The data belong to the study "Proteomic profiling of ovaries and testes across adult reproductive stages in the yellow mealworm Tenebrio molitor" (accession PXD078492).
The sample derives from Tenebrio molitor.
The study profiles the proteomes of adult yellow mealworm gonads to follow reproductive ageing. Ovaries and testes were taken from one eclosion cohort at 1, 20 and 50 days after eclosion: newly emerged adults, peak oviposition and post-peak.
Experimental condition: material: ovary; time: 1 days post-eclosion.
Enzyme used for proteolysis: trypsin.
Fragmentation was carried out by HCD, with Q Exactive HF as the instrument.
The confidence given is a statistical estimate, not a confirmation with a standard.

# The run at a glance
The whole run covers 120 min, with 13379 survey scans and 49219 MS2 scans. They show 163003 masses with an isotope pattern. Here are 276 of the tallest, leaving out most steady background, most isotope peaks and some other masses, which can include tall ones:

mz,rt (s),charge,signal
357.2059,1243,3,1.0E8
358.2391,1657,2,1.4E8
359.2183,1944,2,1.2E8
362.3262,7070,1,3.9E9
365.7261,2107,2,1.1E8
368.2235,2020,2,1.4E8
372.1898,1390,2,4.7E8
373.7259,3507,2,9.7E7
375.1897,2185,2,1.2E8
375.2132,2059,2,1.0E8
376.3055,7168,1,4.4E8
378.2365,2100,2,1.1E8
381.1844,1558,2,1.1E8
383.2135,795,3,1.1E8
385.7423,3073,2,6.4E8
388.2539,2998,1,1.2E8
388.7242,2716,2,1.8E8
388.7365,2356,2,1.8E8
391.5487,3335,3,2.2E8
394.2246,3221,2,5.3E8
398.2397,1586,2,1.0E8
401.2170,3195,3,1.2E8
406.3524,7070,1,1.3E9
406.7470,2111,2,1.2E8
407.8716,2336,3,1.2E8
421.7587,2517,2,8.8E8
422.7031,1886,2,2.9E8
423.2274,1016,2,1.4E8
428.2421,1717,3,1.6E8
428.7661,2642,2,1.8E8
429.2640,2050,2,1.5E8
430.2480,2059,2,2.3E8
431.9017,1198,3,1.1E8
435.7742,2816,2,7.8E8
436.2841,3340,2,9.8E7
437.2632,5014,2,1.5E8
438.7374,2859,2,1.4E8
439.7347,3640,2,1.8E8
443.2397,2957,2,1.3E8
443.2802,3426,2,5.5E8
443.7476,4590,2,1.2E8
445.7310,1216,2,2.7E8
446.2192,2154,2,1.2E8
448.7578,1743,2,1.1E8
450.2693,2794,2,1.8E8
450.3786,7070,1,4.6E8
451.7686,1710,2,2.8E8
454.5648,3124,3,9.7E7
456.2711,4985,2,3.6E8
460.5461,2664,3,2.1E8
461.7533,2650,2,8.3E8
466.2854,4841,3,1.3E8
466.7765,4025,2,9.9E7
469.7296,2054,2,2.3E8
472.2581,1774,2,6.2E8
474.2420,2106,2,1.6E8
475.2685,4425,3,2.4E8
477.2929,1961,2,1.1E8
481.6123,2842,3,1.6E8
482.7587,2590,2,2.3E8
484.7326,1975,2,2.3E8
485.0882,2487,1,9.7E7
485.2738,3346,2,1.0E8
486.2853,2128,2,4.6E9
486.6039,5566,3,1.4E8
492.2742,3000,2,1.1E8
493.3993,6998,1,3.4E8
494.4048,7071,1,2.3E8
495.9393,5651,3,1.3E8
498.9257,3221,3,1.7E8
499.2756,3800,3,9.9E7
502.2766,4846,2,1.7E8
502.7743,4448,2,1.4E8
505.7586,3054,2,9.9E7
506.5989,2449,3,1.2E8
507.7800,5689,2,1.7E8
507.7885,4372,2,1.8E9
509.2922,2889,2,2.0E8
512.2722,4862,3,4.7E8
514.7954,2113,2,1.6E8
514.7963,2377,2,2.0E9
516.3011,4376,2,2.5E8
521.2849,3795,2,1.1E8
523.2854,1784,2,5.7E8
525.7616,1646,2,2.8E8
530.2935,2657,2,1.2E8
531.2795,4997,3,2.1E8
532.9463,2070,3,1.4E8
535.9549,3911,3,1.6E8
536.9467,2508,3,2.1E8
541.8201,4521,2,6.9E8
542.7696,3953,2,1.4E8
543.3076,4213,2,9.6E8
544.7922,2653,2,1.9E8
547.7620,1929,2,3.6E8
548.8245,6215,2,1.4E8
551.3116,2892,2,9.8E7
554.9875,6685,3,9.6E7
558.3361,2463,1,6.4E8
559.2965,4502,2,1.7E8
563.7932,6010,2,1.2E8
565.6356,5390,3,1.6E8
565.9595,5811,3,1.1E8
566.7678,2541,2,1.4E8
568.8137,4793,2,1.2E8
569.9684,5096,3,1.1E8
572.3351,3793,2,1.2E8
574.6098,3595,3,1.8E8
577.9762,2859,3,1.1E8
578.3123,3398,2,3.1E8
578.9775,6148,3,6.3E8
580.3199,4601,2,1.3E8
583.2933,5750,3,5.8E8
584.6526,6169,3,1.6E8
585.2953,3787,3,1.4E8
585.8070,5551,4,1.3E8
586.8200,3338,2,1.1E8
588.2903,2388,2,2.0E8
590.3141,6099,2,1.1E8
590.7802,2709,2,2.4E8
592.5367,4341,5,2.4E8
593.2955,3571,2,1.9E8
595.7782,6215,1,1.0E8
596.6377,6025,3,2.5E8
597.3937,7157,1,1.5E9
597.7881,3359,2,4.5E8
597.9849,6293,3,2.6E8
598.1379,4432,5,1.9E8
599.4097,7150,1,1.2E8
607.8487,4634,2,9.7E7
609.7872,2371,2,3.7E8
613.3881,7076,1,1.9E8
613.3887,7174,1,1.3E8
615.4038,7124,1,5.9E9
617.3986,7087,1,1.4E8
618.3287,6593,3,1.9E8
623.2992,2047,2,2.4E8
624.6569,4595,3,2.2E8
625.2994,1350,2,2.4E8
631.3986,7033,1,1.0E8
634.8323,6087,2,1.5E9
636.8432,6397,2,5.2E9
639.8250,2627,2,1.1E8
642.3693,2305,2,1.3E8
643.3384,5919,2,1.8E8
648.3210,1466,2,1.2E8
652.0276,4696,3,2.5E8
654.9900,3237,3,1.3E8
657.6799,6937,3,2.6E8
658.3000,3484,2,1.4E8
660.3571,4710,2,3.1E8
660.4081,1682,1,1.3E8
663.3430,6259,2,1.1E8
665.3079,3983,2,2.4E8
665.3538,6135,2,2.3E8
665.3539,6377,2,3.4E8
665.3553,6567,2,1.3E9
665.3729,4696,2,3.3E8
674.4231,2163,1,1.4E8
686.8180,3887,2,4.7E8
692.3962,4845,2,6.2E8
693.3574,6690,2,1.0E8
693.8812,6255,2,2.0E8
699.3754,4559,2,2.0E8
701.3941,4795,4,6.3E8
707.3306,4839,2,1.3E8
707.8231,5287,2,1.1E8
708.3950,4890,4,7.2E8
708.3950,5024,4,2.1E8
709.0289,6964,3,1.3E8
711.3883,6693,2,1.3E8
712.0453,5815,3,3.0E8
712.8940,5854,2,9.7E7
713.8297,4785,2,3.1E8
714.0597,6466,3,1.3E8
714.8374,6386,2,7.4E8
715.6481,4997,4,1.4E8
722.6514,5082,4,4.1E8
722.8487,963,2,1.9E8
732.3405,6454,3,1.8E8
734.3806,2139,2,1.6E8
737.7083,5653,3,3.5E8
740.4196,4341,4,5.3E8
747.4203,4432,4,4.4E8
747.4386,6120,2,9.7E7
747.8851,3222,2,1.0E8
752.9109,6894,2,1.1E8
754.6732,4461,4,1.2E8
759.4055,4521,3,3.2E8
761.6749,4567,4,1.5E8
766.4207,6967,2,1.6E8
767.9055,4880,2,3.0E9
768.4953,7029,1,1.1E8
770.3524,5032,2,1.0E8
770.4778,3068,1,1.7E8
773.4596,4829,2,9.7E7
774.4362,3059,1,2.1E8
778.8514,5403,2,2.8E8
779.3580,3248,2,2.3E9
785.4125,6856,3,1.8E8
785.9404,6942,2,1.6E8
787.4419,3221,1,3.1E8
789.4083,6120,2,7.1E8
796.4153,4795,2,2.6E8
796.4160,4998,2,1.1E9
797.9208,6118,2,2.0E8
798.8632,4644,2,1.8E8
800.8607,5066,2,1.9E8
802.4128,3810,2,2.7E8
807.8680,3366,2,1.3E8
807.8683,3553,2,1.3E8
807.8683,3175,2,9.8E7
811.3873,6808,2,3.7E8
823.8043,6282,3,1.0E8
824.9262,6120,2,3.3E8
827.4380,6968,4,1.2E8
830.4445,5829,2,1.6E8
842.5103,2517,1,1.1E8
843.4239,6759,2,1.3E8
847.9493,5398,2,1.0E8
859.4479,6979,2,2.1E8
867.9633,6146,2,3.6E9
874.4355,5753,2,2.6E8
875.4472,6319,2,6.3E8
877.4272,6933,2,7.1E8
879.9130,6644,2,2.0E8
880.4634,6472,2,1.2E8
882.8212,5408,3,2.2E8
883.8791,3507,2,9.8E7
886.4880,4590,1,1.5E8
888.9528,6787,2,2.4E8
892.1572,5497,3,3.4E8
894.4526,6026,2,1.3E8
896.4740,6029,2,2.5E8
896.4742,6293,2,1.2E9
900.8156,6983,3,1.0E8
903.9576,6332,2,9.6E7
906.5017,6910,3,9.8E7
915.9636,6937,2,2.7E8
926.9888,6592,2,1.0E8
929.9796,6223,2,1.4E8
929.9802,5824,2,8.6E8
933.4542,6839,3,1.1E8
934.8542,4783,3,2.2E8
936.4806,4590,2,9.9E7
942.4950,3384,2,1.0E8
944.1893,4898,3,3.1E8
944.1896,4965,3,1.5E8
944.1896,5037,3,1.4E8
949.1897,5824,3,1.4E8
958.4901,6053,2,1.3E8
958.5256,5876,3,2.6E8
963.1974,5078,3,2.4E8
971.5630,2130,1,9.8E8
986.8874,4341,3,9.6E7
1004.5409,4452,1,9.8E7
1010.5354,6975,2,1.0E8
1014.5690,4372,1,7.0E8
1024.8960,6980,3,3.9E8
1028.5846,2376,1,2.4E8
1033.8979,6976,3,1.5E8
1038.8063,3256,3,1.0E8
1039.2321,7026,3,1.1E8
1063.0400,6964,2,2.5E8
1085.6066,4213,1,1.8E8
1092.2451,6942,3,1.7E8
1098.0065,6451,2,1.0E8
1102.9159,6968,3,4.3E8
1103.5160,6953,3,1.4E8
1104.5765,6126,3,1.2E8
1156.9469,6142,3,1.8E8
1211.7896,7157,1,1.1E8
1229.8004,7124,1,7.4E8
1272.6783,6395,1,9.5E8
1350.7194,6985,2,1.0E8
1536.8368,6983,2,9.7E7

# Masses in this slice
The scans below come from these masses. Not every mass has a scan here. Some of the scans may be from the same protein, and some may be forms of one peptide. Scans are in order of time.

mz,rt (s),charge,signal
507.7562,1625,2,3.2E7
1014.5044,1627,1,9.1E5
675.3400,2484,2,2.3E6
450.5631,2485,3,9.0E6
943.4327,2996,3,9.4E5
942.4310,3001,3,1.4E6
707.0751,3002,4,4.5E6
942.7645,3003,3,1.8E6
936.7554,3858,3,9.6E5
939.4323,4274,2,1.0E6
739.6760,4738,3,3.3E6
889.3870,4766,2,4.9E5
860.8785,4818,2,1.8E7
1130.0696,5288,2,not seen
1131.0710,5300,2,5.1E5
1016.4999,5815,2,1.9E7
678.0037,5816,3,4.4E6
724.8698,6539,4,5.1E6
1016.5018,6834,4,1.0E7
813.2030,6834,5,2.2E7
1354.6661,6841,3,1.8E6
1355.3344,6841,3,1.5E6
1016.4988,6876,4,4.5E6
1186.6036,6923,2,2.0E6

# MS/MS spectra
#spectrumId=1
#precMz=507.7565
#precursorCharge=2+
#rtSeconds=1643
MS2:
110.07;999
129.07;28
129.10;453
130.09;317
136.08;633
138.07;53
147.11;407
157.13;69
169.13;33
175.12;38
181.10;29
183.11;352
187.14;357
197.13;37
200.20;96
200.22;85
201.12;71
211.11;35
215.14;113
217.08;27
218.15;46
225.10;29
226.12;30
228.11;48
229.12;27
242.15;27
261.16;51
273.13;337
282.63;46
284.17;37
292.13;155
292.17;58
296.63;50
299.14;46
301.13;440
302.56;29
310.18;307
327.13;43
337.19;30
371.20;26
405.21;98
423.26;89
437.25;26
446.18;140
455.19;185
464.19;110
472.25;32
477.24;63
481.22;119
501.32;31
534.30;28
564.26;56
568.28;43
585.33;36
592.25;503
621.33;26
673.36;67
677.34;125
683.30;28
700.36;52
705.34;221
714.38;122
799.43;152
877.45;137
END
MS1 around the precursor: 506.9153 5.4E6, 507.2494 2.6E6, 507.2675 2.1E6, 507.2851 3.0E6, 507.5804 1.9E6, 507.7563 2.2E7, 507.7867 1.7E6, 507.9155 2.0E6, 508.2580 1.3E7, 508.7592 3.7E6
Fragment assignments:
ion	m/z
y1	147.11
y2	310.18
y3	423.26
y5	714.38
y6	877.45
b2	301.13
b3	464.19
b4	592.25
b4^2	296.63
b5	705.34
y1-H2O	129.10
y1-NH3	130.09
y2-H2O	292.17
y4-NH3	534.30
b3-H2O	446.18
a2	273.13
a4	564.26
a5	677.34
QI internal	242.15
YQ internal	292.13
YY-CO internal	299.14
YY internal	327.13
YQI internal	405.21
YYQ internal	455.19
YYQI internal	568.28
Imm-H	110.07
Imm-Y	136.08
Interpretation: HYYQIYK (0.99)
Source protein: Uncharacterized protein (GEV33_014425, A0A8J6H507)

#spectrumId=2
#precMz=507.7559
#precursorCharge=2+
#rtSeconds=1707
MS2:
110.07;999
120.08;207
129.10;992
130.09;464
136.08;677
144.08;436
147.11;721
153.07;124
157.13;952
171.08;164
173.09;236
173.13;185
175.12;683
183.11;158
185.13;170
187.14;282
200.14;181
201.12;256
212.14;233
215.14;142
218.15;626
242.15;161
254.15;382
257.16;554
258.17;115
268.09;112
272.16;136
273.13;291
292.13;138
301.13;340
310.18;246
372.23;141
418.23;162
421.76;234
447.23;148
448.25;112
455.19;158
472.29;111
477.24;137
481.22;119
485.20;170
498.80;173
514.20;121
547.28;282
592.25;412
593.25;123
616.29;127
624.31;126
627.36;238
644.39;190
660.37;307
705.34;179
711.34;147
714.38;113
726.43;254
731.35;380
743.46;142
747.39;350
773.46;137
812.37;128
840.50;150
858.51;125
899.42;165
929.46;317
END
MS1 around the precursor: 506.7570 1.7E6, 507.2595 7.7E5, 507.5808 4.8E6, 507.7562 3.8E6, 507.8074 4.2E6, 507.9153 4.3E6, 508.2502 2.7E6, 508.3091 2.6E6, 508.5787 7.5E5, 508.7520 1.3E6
Same precursor as scan 1. Shared peaks include that scan's b2, b4, b5, y1, y2 and y5.
Fragment assignments:
ion	m/z
y1	147.11
y2	310.18
y5	714.38
b2	301.13
b4	592.25
b5	705.34
y1-H2O	129.10
y1-NH3	130.09
a2	273.13
YYQ internal	455.19
Imm-H	110.07
Imm-Y	136.08
Interpretation: HYYQIYK (0.95)
Source protein: Uncharacterized protein (GEV33_014425, A0A8J6H507)

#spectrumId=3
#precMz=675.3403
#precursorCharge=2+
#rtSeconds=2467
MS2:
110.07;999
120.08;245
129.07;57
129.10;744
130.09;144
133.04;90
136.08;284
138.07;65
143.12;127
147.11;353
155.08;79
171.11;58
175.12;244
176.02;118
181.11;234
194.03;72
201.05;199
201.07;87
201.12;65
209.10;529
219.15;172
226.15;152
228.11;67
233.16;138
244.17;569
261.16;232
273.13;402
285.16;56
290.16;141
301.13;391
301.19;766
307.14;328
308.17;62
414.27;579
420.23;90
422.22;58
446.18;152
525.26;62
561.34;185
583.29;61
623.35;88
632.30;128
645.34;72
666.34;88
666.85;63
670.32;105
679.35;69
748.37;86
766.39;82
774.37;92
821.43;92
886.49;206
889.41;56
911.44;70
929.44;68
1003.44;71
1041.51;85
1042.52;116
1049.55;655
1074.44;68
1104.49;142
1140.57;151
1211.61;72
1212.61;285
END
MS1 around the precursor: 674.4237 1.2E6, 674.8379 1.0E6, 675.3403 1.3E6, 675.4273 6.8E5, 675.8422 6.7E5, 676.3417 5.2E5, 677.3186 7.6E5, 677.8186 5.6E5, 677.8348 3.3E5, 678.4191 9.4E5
Fragment assignments:
ion	m/z
y1	175.12
y5	645.34
y8	886.49
y9	1049.55
y10	1212.61
b2	301.13
b3-H2O	446.18
a2	273.13
precursor-H2O^2	666.34
Imm-H	110.07
Imm-Y	136.08
Interpretation: HYYGALHVYAR (0.99)
Source protein: Uncharacterized protein (GEV33_014425, A0A8J6H507)

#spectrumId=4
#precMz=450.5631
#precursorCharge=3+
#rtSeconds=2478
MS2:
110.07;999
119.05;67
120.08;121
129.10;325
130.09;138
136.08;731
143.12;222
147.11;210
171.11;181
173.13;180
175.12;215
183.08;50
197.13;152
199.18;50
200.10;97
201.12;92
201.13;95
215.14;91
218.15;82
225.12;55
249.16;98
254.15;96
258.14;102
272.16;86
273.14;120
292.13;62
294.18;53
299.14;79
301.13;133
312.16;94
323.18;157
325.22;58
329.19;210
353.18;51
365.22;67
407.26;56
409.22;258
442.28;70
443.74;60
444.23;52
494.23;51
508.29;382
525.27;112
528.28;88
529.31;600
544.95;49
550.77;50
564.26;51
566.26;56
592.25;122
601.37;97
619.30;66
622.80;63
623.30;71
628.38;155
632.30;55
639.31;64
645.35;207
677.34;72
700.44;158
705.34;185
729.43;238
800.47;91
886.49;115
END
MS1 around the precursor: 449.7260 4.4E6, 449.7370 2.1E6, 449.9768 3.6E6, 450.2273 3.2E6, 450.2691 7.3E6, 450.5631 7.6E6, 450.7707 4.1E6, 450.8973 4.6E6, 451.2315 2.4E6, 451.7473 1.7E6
The same neutral mass as scan 3, at another charge and at about the same time. Recurring here: scan 3's b2, y1, y5 and y8.
Fragment assignments:
ion	m/z
y1	175.12
y3	409.22
y4	508.29
y5	645.35
y5^2	323.18
y8	886.49
b2	301.13
b5	592.25
b6	705.34
a2	273.14
a5	564.26
a6	677.34
YGA internal	292.13
Imm-H	110.07
Imm-Y	136.08
Interpretation: HYYGALHVYAR (0.99)
Source protein: Uncharacterized protein (GEV33_014425, A0A8J6H507)

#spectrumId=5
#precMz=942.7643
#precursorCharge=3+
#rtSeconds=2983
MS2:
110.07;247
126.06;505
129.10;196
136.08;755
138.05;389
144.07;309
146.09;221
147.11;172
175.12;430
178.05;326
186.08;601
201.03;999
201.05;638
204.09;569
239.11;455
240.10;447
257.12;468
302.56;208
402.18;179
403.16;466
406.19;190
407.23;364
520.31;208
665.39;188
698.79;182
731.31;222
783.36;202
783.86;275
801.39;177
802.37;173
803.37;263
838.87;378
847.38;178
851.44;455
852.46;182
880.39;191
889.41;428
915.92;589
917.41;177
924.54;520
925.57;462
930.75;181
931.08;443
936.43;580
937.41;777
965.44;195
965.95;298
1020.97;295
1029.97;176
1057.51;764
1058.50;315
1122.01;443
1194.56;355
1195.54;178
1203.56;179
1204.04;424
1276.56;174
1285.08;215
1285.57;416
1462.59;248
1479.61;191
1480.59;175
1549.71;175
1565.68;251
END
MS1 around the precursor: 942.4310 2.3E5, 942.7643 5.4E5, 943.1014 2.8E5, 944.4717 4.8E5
Fragment assignments:
ion	m/z
y1	175.12
y9	1057.51
y10	1194.56
y14^2	783.36
y15^2	847.38
y16^2	915.92
y17^2	965.44
y20^2	1122.01
y21^2	1203.56
y22^2	1285.08
b2	257.12
y15-NH3^2	838.87
y18-NH3^2	1020.97
y22-NH3^2	1276.56
b2-H2O	239.11
b2-NH3	240.10
b3-H2O	402.18
b3-NH3	403.16
precursor-H2O^3	936.43
Imm-H	110.07
Imm-Y	136.08
y14^2 M+1	783.86
y17^2 M+1	965.95
y22^2 M+1	1285.57
Interpretation: QQYYGQQVHQGGQEHGNYNGYTIR isolated at M+1 (0.90)
Source protein: Uncharacterized protein (GEV33_014425, A0A8J6H507)

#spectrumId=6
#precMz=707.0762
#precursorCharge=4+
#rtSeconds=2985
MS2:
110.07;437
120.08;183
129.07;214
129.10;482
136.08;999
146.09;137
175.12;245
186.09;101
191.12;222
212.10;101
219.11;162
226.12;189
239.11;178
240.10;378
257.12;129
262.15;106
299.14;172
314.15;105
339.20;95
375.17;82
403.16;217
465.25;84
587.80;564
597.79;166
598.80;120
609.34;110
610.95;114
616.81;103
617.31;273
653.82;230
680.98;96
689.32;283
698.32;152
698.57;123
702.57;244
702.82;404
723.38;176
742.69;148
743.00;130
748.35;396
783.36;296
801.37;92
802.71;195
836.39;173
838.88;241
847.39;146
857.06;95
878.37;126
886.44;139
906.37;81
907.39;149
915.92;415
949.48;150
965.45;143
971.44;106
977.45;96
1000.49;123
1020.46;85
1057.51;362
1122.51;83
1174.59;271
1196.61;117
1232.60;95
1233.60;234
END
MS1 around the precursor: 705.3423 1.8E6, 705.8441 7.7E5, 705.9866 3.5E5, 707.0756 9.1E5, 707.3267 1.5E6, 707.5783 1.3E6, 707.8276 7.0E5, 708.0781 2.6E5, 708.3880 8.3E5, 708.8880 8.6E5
Fragment assignments:
ion	m/z
y1	175.12
y5	609.34
y6	723.38
y7	886.44
y8	1000.49
y9	1057.51
y10^2	597.79
y14^2	783.36
y15^2	847.39
y16^2	915.92
y16^3	610.95
y17^2	965.45
y20^3	748.35
y21^3	802.71
y22^3	857.06
b2	257.12
y15-NH3^2	838.88
b2-H2O	239.11
b2-NH3	240.10
b3-NH3	403.16
b7-H2O	878.37
b8-H2O	977.45
precursor-H2O^4	702.57
precursor-NH3^4	702.82
GQ internal	186.09
GQQ internal	314.15
Imm-H	110.07
Imm-Y	136.08
Interpretation: QQYYGQQVHQGGQEHGNYNGYTIR (0.99)
Source protein: Uncharacterized protein (GEV33_014425, A0A8J6H507)

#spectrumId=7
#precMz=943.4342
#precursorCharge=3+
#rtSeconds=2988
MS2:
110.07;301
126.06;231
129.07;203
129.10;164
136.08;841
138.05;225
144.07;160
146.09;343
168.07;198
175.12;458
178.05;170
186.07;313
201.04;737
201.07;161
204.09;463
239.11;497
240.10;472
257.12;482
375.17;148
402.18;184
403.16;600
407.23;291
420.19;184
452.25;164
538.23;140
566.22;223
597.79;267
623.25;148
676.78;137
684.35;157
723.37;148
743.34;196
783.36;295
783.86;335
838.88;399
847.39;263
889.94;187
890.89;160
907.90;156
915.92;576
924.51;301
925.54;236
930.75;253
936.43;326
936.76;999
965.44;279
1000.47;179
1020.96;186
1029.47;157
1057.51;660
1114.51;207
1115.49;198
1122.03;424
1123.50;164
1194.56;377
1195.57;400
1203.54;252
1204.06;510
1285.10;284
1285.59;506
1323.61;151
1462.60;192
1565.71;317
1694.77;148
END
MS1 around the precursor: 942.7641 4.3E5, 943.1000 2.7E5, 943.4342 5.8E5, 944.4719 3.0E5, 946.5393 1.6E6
Fragment assignments:
ion	m/z
y1	175.12
y6	723.37
y8	1000.47
y9	1057.51
y10	1194.56
y10^2	597.79
y11	1323.61
y14	1565.71
y14^2	783.36
y15^2	847.39
y16^2	915.92
y17^2	965.44
y18^2	1029.47
y20^2	1122.03
y21^2	1203.54
y22^2	1285.10
b2	257.12
b3	420.19
y15-NH3^2	838.88
y18-NH3^2	1020.96
b2-H2O	239.11
b2-NH3	240.10
b3-H2O	402.18
b3-NH3	403.16
b4-NH3	566.22
b5-NH3	623.25
b9-H2O	1114.51
b9-NH3	1115.49
b13-NH3^2	743.34
precursor-H2O^3	936.43
precursor-NH3^3	936.76
Imm-H	110.07
Imm-Y	136.08
y14^2 M+1	783.86
y10 M+1	1195.57
Interpretation: QQYYGQQVHQGGQEHGNYNGYTIR isolated at M+3 (0.99)
Source protein: Uncharacterized protein (GEV33_014425, A0A8J6H507)

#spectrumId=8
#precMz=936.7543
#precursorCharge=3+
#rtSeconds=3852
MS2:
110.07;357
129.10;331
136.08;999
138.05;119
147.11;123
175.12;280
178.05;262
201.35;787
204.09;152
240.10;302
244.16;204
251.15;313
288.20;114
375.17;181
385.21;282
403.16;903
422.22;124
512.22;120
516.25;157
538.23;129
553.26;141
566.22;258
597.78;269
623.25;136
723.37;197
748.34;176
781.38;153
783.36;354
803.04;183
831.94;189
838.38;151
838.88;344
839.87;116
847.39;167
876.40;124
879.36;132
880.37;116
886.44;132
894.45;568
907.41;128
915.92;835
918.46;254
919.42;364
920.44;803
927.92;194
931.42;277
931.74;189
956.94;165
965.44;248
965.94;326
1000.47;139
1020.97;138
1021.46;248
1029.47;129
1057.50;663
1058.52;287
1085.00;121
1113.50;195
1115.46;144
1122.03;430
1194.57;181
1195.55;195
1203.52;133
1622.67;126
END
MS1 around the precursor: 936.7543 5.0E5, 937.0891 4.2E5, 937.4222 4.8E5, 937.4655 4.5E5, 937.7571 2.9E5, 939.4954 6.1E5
Relative to scan 6, the neutral mass is about 17.03 Da lighter. Shared peaks include scan 6's y7, y8, y9, y10^2, y14^2, y15^2, y16^2 and y17^2.
Fragment assignments:
ion	m/z
y1	175.12
y2	288.20
y6	723.37
y7	886.44
y8	1000.47
y9	1057.50
y10	1194.57
y10^2	597.78
y14^2	783.36
y15^2	847.39
y16^2	915.92
y17^2	965.44
y18^2	1029.47
y20^2	1122.03
b2	240.10
b3	403.16
b4	566.22
b5	623.25
b7	879.36
b15^2	876.40
y15-H2O^2	838.38
y15-NH3^2	838.88
y16-NH3^2	907.41
y17-NH3^2	956.94
y18-NH3^2	1020.97
y19-NH3^2	1085.00
y20-NH3^2	1113.50
a3	375.17
a4	538.23
QYYG internal	512.22
Imm-H	110.07
Imm-Y	136.08
y17^2 M+1	965.94
y18-NH3^2 M+1	1021.46
Interpretation: (pyro)-QQYYGQQVHQGGQEHGNYNGYTIR (0.99)
Source protein: Uncharacterized protein (GEV33_014425, A0A8J6H507)

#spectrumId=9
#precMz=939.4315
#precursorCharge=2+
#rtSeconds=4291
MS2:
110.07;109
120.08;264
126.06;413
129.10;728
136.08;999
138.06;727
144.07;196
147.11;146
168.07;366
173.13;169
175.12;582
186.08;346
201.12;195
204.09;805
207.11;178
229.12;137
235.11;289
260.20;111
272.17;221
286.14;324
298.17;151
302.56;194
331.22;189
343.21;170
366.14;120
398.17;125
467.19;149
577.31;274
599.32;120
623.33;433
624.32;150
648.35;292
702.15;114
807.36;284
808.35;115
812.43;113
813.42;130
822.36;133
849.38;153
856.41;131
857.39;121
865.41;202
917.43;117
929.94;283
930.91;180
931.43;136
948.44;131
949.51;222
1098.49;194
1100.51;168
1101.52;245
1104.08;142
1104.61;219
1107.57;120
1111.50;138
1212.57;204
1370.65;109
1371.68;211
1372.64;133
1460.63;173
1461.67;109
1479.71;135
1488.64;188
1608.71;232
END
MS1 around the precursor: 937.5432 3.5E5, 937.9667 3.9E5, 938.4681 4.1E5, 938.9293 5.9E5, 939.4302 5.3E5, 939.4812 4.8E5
Fragment assignments:
ion	m/z
y1	175.12
y2	331.22
y4	623.33
y11	1479.71
y13^2	857.39
b2	235.11
b3	398.17
y6-NH3	849.38
y7-NH3	948.44
y8-NH3	1111.50
y9-NH3	1212.57
y11-H2O	1461.67
b4-H2O	467.19
a2	207.11
precursor-H2O^2	929.94
Imm-Y	136.08
Interpretation: YAYSYTYVQDYERR isolated at M+1 (0.85); else something unlisted (0.15)
Source protein: Uncharacterized protein (GEV33_014425, A0A8J6H507)

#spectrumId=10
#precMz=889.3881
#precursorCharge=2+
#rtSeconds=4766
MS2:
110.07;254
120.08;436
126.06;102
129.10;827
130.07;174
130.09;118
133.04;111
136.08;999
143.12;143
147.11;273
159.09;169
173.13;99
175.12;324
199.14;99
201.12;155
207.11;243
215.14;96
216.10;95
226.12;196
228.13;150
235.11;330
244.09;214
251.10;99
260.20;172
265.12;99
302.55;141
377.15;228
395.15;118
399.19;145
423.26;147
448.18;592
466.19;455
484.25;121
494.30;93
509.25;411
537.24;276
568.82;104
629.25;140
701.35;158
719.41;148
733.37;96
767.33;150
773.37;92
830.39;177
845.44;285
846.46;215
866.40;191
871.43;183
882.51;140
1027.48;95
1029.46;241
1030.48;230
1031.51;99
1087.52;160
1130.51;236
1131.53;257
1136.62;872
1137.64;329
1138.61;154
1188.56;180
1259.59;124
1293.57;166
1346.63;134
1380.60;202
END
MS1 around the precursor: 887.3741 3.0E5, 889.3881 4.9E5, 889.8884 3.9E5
Fragment assignments:
ion	m/z
y1	175.12
y5	767.33
y6	866.40
y7	1029.46
y8	1130.51
y9	1293.57
y10	1380.60
b2	235.11
a2	207.11
Imm-Y	136.08
Interpretation: YAYSYTYVQDYE(cam)R (0.40); else YAYSYTYVQD(cam)YER (0.30); else something unlisted (0.30)
Source protein: Uncharacterized protein (GEV33_014425, A0A8J6H507), if the peptide is right

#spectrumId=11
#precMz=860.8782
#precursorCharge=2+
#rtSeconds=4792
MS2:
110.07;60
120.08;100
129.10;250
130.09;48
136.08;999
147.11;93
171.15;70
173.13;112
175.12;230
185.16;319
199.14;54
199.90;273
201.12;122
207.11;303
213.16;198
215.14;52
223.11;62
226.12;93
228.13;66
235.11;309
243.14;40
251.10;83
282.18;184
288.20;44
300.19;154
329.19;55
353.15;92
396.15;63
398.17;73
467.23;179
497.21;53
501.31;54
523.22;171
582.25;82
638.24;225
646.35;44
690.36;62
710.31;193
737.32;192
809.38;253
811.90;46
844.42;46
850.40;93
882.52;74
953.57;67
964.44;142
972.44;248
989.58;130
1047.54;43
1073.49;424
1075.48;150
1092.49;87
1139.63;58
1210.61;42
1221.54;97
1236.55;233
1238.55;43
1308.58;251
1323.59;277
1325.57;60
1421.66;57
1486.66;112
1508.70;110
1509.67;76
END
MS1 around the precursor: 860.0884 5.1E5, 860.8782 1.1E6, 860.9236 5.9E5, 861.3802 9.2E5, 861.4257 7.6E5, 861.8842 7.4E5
Fragment assignments:
ion	m/z
y1	175.12
y4	582.25
y5	710.31
y6	809.38
y7	972.44
y8	1073.49
y9	1236.55
y10	1323.59
y11	1486.66
b2	235.11
b3	398.17
a2	207.11
YS-CO internal	223.11
VQ internal	228.13
YS internal	251.10
Imm-Y	136.08
Interpretation: YAYSYTYVQDYER (0.99)
Source protein: Uncharacterized protein (GEV33_014425, A0A8J6H507)
Probable co-eluting peptide: LVSLSEQNLVDC(cam)SEK (2+, m/z 860.92): y1 147.11, b2 213.16, b3 300.19, y4 523.22, y5 638.24, y6 737.32, y7 850.40, y8 964.44, y9 1092.49, y10 1221.54, y11 1308.58, y12 1421.66

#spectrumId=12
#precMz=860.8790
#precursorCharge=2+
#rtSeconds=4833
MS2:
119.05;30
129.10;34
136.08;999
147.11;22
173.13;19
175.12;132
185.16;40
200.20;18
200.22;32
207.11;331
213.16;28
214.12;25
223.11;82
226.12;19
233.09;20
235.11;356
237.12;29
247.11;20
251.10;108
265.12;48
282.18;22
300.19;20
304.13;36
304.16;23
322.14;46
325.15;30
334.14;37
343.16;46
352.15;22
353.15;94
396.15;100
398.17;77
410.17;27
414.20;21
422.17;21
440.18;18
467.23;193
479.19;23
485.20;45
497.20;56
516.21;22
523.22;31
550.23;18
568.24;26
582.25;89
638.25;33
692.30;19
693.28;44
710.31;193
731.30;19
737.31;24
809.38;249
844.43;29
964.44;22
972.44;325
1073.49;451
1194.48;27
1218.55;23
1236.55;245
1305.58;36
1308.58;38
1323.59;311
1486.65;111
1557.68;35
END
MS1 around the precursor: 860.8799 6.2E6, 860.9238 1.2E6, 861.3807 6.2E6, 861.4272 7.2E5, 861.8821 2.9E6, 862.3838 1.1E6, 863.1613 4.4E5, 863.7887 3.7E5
Same precursor as scan 11. Shared peaks include scan 11's y4, y5, y6, y7, y8, y9, y10 and y11.
Fragment assignments:
ion	m/z
y1	175.12
y2	304.16
y4	582.25
y5	710.31
y6	809.38
y7	972.44
y8	1073.49
y9	1236.55
y10	1323.59
y11	1486.65
y12	1557.68
b2	235.11
b3	398.17
b4	485.20
y5-H2O	692.30
y5-NH3	693.28
y9-H2O	1218.55
y10-H2O	1305.58
b6-H2O	731.30
a2	207.11
YS-CO internal	223.11
YS-H2O internal	233.09
YT-CO internal	237.12
YT-H2O internal	247.11
YS internal	251.10
YT internal	265.12
AYS-H2O internal	304.13
AYS internal	322.14
SYT-H2O internal	334.14
VQD internal	343.16
SYT internal	352.15
Imm-Y	136.08
Interpretation: YAYSYTYVQDYER (0.99)
Source protein: Uncharacterized protein (GEV33_014425, A0A8J6H507)

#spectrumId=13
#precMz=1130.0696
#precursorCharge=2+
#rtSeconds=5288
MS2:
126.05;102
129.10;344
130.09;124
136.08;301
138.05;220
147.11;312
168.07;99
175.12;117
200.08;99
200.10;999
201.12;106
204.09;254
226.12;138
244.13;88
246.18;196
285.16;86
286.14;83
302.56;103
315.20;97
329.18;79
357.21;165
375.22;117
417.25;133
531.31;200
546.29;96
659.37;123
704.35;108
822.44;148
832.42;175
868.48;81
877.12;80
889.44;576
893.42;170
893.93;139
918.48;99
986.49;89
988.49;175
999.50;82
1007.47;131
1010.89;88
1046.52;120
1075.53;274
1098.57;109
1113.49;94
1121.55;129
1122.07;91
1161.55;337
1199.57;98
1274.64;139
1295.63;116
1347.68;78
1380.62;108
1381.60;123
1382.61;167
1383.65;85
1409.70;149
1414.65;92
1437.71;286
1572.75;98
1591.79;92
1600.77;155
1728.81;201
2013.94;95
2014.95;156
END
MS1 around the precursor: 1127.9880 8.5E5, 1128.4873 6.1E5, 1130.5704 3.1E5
Fragment assignments:
ion	m/z
y1	147.11
y2	246.18
y3	375.22
y5	531.31
y6	659.37
y7	822.44
y9	1098.57
b8	918.48
b9	1046.52
b10	1161.55
b11	1274.64
b12	1437.71
b13	1600.77
b14	1728.81
b15^2	893.42
b17	2013.94
b17^2	1007.47
y1-H2O	129.10
y1-NH3	130.09
y3-H2O	357.21
y17-NH3	2014.95
a12	1409.70
precursor-NH3^2	1121.55
QGV internal	285.16
GVE internal	286.14
Imm-Y	136.08
Interpretation: ARLPSYTEQDLYYQGVEVK (0.99)
Source protein: Uncharacterized protein (GEV33_014425, A0A8J6H507)

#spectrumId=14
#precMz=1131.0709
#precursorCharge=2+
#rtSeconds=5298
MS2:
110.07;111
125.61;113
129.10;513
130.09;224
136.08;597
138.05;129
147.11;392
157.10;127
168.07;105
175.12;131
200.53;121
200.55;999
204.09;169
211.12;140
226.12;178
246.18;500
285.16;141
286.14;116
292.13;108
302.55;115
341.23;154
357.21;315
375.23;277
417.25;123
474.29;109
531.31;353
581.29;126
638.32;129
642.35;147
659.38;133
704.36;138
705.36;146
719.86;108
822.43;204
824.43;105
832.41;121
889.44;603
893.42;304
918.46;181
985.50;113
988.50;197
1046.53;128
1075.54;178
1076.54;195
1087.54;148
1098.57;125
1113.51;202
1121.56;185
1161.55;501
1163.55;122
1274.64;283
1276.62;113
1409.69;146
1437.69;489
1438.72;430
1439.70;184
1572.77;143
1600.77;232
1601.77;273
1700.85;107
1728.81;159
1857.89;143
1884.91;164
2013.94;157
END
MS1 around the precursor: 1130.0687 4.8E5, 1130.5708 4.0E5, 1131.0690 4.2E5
Fragment assignments:
ion	m/z
y1	147.11
y2	246.18
y3	375.23
y4	474.29
y5	531.31
y6	659.38
y7	822.43
y8	985.50
y9	1098.57
b3	341.23
b8	918.46
b9	1046.53
b10	1161.55
b10^2	581.29
b11	1274.64
b12	1437.69
b13	1600.77
b14	1728.81
b15^2	893.42
b16	1884.91
b17	2013.94
y1-H2O	129.10
y1-NH3	130.09
y3-H2O	357.21
y6-NH3	642.35
b2-NH3	211.12
a12	1409.69
a13	1572.77
precursor-NH3^2	1121.56
GV internal	157.10
QGV internal	285.16
YQ internal	292.13
Imm-Y	136.08
b13 M+1	1601.77
Interpretation: ARLPSYTEQDLYYQGVEVK isolated at M+2 (0.99)
Source protein: Uncharacterized protein (GEV33_014425, A0A8J6H507)

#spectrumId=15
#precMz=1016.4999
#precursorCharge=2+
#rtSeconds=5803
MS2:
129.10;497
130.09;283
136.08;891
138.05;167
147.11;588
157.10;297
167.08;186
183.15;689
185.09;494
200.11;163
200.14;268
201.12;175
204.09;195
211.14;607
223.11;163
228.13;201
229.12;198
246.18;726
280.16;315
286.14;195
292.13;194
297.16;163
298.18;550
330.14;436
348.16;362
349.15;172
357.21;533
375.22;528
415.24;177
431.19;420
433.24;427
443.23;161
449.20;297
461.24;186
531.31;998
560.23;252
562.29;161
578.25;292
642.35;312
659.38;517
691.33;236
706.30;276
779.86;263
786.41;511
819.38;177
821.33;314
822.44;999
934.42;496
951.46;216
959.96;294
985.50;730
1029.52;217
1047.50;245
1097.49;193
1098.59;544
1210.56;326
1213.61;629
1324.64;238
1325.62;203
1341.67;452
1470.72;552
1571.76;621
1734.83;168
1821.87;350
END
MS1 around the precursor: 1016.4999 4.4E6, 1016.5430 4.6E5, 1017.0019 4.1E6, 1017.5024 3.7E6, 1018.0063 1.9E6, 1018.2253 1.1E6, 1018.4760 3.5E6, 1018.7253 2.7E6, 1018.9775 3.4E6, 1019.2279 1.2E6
Against scan 13, the neutral mass is about 227.14 Da lighter. Shared peaks include scan 13's y1, y2, y3, y5, y6, y7 and y9. Shifted by that mass: scan 13's b8 to 691.33 (b6 here), b10 to 934.42 (b8 here), b11 to 1047.50 (b9 here), b12 to 1210.56 (b10 here).
Fragment assignments:
ion	m/z
y1	147.11
y2	246.18
y3	375.22
y5	531.31
y6	659.38
y7	822.44
y8	985.50
y9	1098.59
y10	1213.61
y11	1341.67
y12	1470.72
y13	1571.76
y14	1734.83
y15	1821.87
y16^2	959.96
b2	211.14
b3	298.18
b4	461.24
b5	562.29
b6	691.33
b8	934.42
b9	1047.50
b10	1210.56
y1-H2O	129.10
y1-NH3	130.09
y3-H2O	357.21
y6-NH3	642.35
y11-NH3	1324.64
y16-NH3^2	951.46
b3-H2O	280.16
b4-H2O	443.23
a2	183.15
a4	433.24
GV internal	157.10
PS-H2O internal	167.08
PS internal	185.09
DL-CO internal	201.12
DL internal	229.12
GVE internal	286.14
YQ internal	292.13
PSY-H2O internal	330.14
PSY internal	348.16
YQG internal	349.15
PSYT internal	449.20
PSYTE internal	578.25
Imm-Y	136.08
Interpretation: LPSYTEQDLYYQGVEVK (0.99)
Source protein: Uncharacterized protein (GEV33_014425, A0A8J6H507)

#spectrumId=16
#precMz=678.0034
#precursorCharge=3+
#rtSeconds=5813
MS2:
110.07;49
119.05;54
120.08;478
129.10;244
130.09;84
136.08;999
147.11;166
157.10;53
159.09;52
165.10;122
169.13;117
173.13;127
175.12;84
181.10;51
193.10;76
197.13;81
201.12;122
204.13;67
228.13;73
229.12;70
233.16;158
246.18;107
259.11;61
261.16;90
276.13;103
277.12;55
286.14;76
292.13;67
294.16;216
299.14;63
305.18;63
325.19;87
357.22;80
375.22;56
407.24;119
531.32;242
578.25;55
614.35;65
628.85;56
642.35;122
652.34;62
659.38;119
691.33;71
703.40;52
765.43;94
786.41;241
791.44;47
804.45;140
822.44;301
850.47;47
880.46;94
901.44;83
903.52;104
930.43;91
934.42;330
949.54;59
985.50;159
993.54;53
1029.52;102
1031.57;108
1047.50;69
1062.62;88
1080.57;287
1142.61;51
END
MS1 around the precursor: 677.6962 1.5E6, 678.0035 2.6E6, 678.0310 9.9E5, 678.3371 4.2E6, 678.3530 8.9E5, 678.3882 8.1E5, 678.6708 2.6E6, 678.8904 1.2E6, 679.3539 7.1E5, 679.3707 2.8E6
The same neutral mass as scan 15, at another charge and at about the same time. Shared peaks include scan 15's b9, y1, y2, y3, y5, y6, y7 and y8.
Fragment assignments:
ion	m/z
y1	147.11
y2	246.18
y3	375.22
y5	531.32
y6	659.38
y7	822.44
y8	985.50
b6	691.33
b8	934.42
b9	1047.50
y1-H2O	129.10
y1-NH3	130.09
y3-H2O	357.22
y6-NH3	642.35
y9-H2O	1080.57
GV internal	157.10
DL-CO internal	201.12
DL internal	229.12
GVE internal	286.14
YQ internal	292.13
PSYTE internal	578.25
Imm-Y	136.08
Interpretation: LPSYTEQDLYYQGVEVK (0.98)
Source protein: Uncharacterized protein (GEV33_014425, A0A8J6H507)

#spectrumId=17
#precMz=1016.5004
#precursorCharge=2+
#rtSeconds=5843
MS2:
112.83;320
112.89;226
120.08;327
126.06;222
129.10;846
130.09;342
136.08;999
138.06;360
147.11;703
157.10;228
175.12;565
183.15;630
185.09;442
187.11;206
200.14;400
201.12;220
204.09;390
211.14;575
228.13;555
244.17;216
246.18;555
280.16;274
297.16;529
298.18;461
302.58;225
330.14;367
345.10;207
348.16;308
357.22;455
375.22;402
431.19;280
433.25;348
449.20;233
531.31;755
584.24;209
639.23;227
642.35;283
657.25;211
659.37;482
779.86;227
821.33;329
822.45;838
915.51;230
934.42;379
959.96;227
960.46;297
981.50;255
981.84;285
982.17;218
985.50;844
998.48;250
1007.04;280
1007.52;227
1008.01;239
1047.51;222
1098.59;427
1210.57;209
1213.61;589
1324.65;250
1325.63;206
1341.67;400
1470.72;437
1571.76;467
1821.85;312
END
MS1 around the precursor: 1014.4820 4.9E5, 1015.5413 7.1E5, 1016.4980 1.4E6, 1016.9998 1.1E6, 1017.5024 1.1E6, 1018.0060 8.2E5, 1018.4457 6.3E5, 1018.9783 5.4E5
The same precursor as scan 15. Recurring here: that scan's y8, y9, y10, y11, y12, y13, y15 and y16^2.
Fragment assignments:
ion	m/z
y1	147.11
y2	246.18
y3	375.22
y5	531.31
y6	659.37
y7	822.45
y8	985.50
y9	1098.59
y10	1213.61
y11	1341.67
y12	1470.72
y13	1571.76
y15	1821.85
y16^2	959.96
b2	211.14
b3	298.18
b8	934.42
b9	1047.51
b10	1210.57
y1-H2O	129.10
y1-NH3	130.09
y3-H2O	357.22
y6-NH3	642.35
y11-NH3	1324.65
b3-H2O	280.16
a2	183.15
GV internal	157.10
PS internal	185.09
PSY-H2O internal	330.14
PSY internal	348.16
PSYT internal	449.20
Imm-Y	136.08
y16^2 M+1	960.46
Interpretation: LPSYTEQDLYYQGVEVK (0.99)
Source protein: Uncharacterized protein (GEV33_014425, A0A8J6H507)

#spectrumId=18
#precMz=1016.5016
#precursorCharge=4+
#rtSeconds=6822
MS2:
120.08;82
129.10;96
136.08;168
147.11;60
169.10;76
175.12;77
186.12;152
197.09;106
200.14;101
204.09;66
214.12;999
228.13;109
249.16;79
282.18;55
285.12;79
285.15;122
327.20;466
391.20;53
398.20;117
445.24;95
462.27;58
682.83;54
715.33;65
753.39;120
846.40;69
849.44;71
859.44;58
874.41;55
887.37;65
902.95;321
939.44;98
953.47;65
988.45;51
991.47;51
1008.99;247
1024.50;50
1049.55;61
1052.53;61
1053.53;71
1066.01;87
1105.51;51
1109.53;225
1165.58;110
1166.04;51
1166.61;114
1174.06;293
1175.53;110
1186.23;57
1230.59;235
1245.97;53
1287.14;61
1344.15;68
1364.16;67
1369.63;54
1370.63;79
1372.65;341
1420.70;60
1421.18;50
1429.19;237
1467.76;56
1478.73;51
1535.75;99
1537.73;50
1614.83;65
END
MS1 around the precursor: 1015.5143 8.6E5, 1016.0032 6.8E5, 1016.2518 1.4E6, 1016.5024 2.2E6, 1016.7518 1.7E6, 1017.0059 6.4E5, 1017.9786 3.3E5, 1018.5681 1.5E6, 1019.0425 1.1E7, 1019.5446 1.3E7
Fragment assignments:
ion	m/z
y1	175.12
y9	1049.55
y12^2	753.39
y14^2	859.44
y15^2	902.95
y17^2	1008.99
y18^2	1066.01
y19^2	1109.53
y20^2	1174.06
y21^2	1230.59
y22^2	1287.14
y23^2	1344.15
y24^2	1372.65
y25^2	1429.19
y26^2	1478.73
y27^2	1535.75
b2	214.12
b3	327.20
b9	991.47
b10	1105.51
y24-NH3^2	1364.16
y25-NH3^2	1420.70
b2-NH3	197.09
a2	186.12
NL-CO internal	200.14
NL internal	228.13
GIN internal	285.15
NLY internal	391.20
Imm-Y	136.08
Interpretation: VNLYSEDGINVLGNLIESNPDSPDRHYYGALHVYAR isolated at M+2 (0.98)
Source protein: Uncharacterized protein (GEV33_014425, A0A8J6H507)

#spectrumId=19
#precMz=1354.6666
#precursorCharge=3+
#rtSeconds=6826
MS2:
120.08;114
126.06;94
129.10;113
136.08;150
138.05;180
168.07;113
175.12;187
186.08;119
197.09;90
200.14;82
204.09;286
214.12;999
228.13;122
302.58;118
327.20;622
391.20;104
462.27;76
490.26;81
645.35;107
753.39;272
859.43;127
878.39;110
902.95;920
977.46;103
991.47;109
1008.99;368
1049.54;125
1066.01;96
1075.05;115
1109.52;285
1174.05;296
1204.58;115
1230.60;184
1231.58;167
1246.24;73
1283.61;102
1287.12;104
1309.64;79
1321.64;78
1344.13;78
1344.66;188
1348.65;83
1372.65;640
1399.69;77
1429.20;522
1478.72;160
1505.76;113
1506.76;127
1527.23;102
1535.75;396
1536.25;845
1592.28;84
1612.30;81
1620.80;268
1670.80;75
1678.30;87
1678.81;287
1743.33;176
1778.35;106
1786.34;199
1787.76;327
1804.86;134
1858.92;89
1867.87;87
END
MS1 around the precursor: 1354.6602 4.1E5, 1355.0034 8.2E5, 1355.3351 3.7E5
Fragment assignments:
ion	m/z
y1	175.12
y5	645.35
y9	1049.54
y12	1505.76
y12^2	753.39
y13	1620.80
y14^2	859.43
y15	1804.86
y15^2	902.95
y17^2	1008.99
y18^2	1066.01
y19^2	1109.52
y20^2	1174.05
y21^2	1230.60
y22^2	1287.12
y23^2	1344.13
y24^2	1372.65
y25^2	1429.20
y26^2	1478.72
y27^2	1535.75
y28^2	1592.28
y30^2	1678.30
y32^2	1786.34
y33^2	1867.87
b2	214.12
b3	327.20
b4	490.26
b8	878.39
b9	991.47
b11	1204.58
y27-NH3^2	1527.23
y29-NH3^2	1612.30
y33-H2O^2	1858.92
b2-NH3	197.09
a4	462.27
precursor-NH3^3	1348.65
NL-CO internal	200.14
NL internal	228.13
NLY internal	391.20
Imm-Y	136.08
y12 M+1	1506.76
y27^2 M+1	1536.25
y30^2 M+1	1678.81
Interpretation: VNLYSEDGINVLGNLIESNPDSPDRHYYGALHVYAR isolated at M+1 (0.99)
Source protein: Uncharacterized protein (GEV33_014425, A0A8J6H507)

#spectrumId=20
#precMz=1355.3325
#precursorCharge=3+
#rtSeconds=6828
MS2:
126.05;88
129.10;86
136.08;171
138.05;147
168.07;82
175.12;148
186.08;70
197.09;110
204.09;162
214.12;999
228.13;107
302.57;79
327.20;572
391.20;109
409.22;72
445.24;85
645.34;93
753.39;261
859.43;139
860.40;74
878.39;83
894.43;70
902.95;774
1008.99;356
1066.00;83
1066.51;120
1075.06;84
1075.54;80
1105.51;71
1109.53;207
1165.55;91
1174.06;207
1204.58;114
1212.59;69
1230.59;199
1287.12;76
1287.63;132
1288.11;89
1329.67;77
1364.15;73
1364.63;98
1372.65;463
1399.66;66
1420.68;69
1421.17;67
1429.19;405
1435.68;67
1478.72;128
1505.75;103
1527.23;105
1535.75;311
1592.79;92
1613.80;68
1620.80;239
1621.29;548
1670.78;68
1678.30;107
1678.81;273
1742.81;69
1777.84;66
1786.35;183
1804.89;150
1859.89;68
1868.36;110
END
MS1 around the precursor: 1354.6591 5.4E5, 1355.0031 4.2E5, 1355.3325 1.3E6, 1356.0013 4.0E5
Fragment assignments:
ion	m/z
y1	175.12
y3	409.22
y5	645.34
y12	1505.75
y12^2	753.39
y13	1620.80
y14^2	859.43
y15	1804.89
y15^2	902.95
y17^2	1008.99
y18^2	1066.00
y19^2	1109.53
y20^2	1174.06
y21^2	1230.59
y22^2	1287.12
y24^2	1372.65
y25^2	1429.19
y26^2	1478.72
y27^2	1535.75
y30^2	1678.30
y31^2	1742.81
y32^2	1786.35
b2	214.12
b3	327.20
b8	878.39
b10	1105.51
b11	1204.58
y15-NH3^2	894.43
y20-NH3^2	1165.55
y24-NH3^2	1364.15
y25-NH3^2	1420.68
y27-NH3^2	1527.23
y32-NH3^2	1777.84
b2-NH3	197.09
NL internal	228.13
NLY internal	391.20
Imm-Y	136.08
y18^2 M+1	1066.51
y22^2 M+1	1287.63
Interpretation: VNLYSEDGINVLGNLIESNPDSPDRHYYGALHVYAR isolated at M+3 (0.95)
Source protein: Uncharacterized protein (GEV33_014425, A0A8J6H507)

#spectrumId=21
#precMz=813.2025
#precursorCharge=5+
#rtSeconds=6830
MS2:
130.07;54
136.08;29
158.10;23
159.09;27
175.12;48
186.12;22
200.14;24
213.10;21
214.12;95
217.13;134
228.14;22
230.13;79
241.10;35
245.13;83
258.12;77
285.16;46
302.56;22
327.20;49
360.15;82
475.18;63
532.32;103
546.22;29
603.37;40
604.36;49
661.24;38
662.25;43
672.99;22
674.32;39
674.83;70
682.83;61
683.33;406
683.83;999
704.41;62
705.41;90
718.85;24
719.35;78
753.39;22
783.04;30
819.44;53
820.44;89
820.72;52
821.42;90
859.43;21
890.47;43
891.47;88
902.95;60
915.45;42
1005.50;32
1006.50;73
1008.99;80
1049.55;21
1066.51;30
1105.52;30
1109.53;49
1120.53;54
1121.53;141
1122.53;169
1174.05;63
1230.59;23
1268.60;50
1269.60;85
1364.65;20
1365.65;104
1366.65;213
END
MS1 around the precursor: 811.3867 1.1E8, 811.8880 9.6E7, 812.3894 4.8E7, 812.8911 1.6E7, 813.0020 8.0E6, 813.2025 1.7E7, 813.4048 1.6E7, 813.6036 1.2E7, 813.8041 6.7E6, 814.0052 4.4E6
Fragment assignments:
ion	m/z
y1	175.12
y9	1049.55
y12^2	753.39
y14^2	859.43
y15^2	902.95
y17^2	1008.99
y17^3	672.99
y19^2	1109.53
y20^2	1174.05
y20^3	783.04
y21^2	1230.59
y21^3	820.72
y24^3	915.45
b2	214.12
b3	327.20
b10	1105.52
a2	186.12
Imm-Y	136.08
Interpretation: VNLYSEDGINVLGNLIESNPDSPDRHYYGALHVYAR isolated at M+1 (0.90)
Source protein: Uncharacterized protein (GEV33_014425, A0A8J6H507)

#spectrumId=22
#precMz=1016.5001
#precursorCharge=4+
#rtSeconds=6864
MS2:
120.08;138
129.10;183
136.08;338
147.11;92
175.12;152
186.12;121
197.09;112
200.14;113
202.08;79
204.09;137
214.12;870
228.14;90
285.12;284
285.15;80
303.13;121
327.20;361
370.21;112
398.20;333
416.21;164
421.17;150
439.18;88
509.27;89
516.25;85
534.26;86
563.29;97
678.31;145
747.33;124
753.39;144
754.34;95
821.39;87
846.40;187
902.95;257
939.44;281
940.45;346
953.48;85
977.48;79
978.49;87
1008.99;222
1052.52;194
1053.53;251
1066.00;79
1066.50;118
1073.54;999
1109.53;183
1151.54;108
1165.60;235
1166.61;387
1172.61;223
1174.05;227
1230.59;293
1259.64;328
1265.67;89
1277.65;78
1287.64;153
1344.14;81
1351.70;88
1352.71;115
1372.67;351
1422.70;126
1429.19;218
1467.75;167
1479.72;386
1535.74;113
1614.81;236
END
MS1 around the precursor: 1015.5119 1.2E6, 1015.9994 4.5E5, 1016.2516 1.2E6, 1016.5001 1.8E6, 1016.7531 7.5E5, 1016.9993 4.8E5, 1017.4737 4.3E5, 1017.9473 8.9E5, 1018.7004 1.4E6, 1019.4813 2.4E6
Fragment assignments:
ion	m/z
y1	175.12
y12^2	753.39
y15^2	902.95
y17^2	1008.99
y18^2	1066.00
y19^2	1109.53
y20^2	1174.05
y21^2	1230.59
y23^2	1344.14
y24^2	1372.67
y25^2	1429.19
y27^2	1535.74
b2	214.12
b3	327.20
b2-NH3	197.09
a2	186.12
GIN internal	285.15
Imm-Y	136.08
y18^2 M+1	1066.50
Interpretation: VNLYSEDGINVLGNLIESNPDSPDRHYYGALHVYAR isolated at M+2 (0.80); else VNLYSEDGIN(deam)VLGNLIESNPDSPDRHYYGALHVYAR isolated at M+1 (0.10)
Source protein: Uncharacterized protein (GEV33_014425, A0A8J6H507)

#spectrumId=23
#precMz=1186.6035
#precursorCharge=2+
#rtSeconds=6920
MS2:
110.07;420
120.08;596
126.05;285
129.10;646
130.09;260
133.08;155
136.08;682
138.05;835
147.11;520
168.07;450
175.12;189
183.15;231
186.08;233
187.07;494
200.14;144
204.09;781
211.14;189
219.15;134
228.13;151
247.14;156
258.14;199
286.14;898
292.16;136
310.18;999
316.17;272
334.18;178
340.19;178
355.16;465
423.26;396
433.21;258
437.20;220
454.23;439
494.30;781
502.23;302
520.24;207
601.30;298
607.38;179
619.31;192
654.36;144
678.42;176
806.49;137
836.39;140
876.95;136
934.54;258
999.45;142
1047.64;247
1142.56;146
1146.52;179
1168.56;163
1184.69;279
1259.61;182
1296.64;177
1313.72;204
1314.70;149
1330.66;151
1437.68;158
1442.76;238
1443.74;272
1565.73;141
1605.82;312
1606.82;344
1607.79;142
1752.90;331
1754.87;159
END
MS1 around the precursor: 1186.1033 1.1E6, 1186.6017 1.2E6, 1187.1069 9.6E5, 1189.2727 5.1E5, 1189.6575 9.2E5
Fragment assignments:
ion	m/z
y1	147.11
y2	310.18
y3	423.26
y4	494.30
y5	607.38
y6	678.42
y7	806.49
y8	934.54
y9	1047.64
y10	1184.69
y11	1313.72
y12	1442.76
y13	1605.82
y14	1752.90
y14^2	876.95
b2	187.07
b3	286.14
b4	433.21
b5	520.24
b6	619.31
b12	1437.68
b13	1565.73
y1-H2O	129.10
y1-NH3	130.09
y2-H2O	292.16
b5-H2O	502.23
b6-H2O	601.30
a3	258.14
VF-CO internal	219.15
VF internal	247.14
VFS-H2O internal	316.17
VFS internal	334.18
Imm-H	110.07
Imm-F	120.08
Imm-Y	136.08
y13 M+1	1606.82
Interpretation: GEVFSVFYEEHLQQAIALYK isolated at M+1 (0.99)
Source protein: Uncharacterized protein (GEV33_014425, A0A8J6H507)

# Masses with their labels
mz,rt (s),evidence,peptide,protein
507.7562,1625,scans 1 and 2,HYYQIYK,Uncharacterized protein (A0A8J6H507)
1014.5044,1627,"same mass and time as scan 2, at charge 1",HYYQIYK,Uncharacterized protein (A0A8J6H507)
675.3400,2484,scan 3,HYYGALHVYAR,Uncharacterized protein (A0A8J6H507)
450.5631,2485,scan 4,HYYGALHVYAR,Uncharacterized protein (A0A8J6H507)
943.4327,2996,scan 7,QQYYGQQVHQGGQEHGNYNGYTIR isolated at M+3,Uncharacterized protein (A0A8J6H507)
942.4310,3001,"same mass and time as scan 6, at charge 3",QQYYGQQVHQGGQEHGNYNGYTIR,Uncharacterized protein (A0A8J6H507)
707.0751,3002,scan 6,QQYYGQQVHQGGQEHGNYNGYTIR,Uncharacterized protein (A0A8J6H507)
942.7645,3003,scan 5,QQYYGQQVHQGGQEHGNYNGYTIR isolated at M+1,Uncharacterized protein (A0A8J6H507)
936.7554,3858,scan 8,(pyro)-QQYYGQQVHQGGQEHGNYNGYTIR,Uncharacterized protein (A0A8J6H507)
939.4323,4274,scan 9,YAYSYTYVQDYERR isolated at M+1,Uncharacterized protein (A0A8J6H507)
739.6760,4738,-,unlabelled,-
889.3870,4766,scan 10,YAYSYTYVQDYE(cam)R (only a guess),"Uncharacterized protein (A0A8J6H507), if the peptide is right"
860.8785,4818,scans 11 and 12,YAYSYTYVQDYER,Uncharacterized protein (A0A8J6H507)
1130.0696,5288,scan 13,ARLPSYTEQDLYYQGVEVK,Uncharacterized protein (A0A8J6H507)
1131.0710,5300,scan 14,ARLPSYTEQDLYYQGVEVK isolated at M+2,Uncharacterized protein (A0A8J6H507)
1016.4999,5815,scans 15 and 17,LPSYTEQDLYYQGVEVK,Uncharacterized protein (A0A8J6H507)
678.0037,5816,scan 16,LPSYTEQDLYYQGVEVK,Uncharacterized protein (A0A8J6H507)
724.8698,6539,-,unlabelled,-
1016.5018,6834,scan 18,VNLYSEDGINVLGNLIESNPDSPDRHYYGALHVYAR isolated at M+2,Uncharacterized protein (A0A8J6H507)
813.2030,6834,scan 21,VNLYSEDGINVLGNLIESNPDSPDRHYYGALHVYAR isolated at M+1,Uncharacterized protein (A0A8J6H507)
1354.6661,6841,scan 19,VNLYSEDGINVLGNLIESNPDSPDRHYYGALHVYAR isolated at M+1,Uncharacterized protein (A0A8J6H507)
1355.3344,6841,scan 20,VNLYSEDGINVLGNLIESNPDSPDRHYYGALHVYAR isolated at M+3,Uncharacterized protein (A0A8J6H507)
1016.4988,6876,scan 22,VNLYSEDGINVLGNLIESNPDSPDRHYYGALHVYAR isolated at M+2 (uncertain),Uncharacterized protein (A0A8J6H507)
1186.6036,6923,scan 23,GEVFSVFYEEHLQQAIALYK isolated at M+1,Uncharacterized protein (A0A8J6H507)

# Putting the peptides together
- Scans 1, 2, 3, 4, 5, 6, 7, 8, 9, 11, 12, 13, 14, 15, 16, 17, 18, 19, 20, 21, 22 and 23: 9 peptides of Uncharacterized protein (GEV33_014425, A0A8J6H507). These scans cover residues 1521-1527, 1534-1553, 1624-1647, 1776-1789, 1807-1842 and 1890-1908 of its 2157 residues. Scan 10 may belong here too.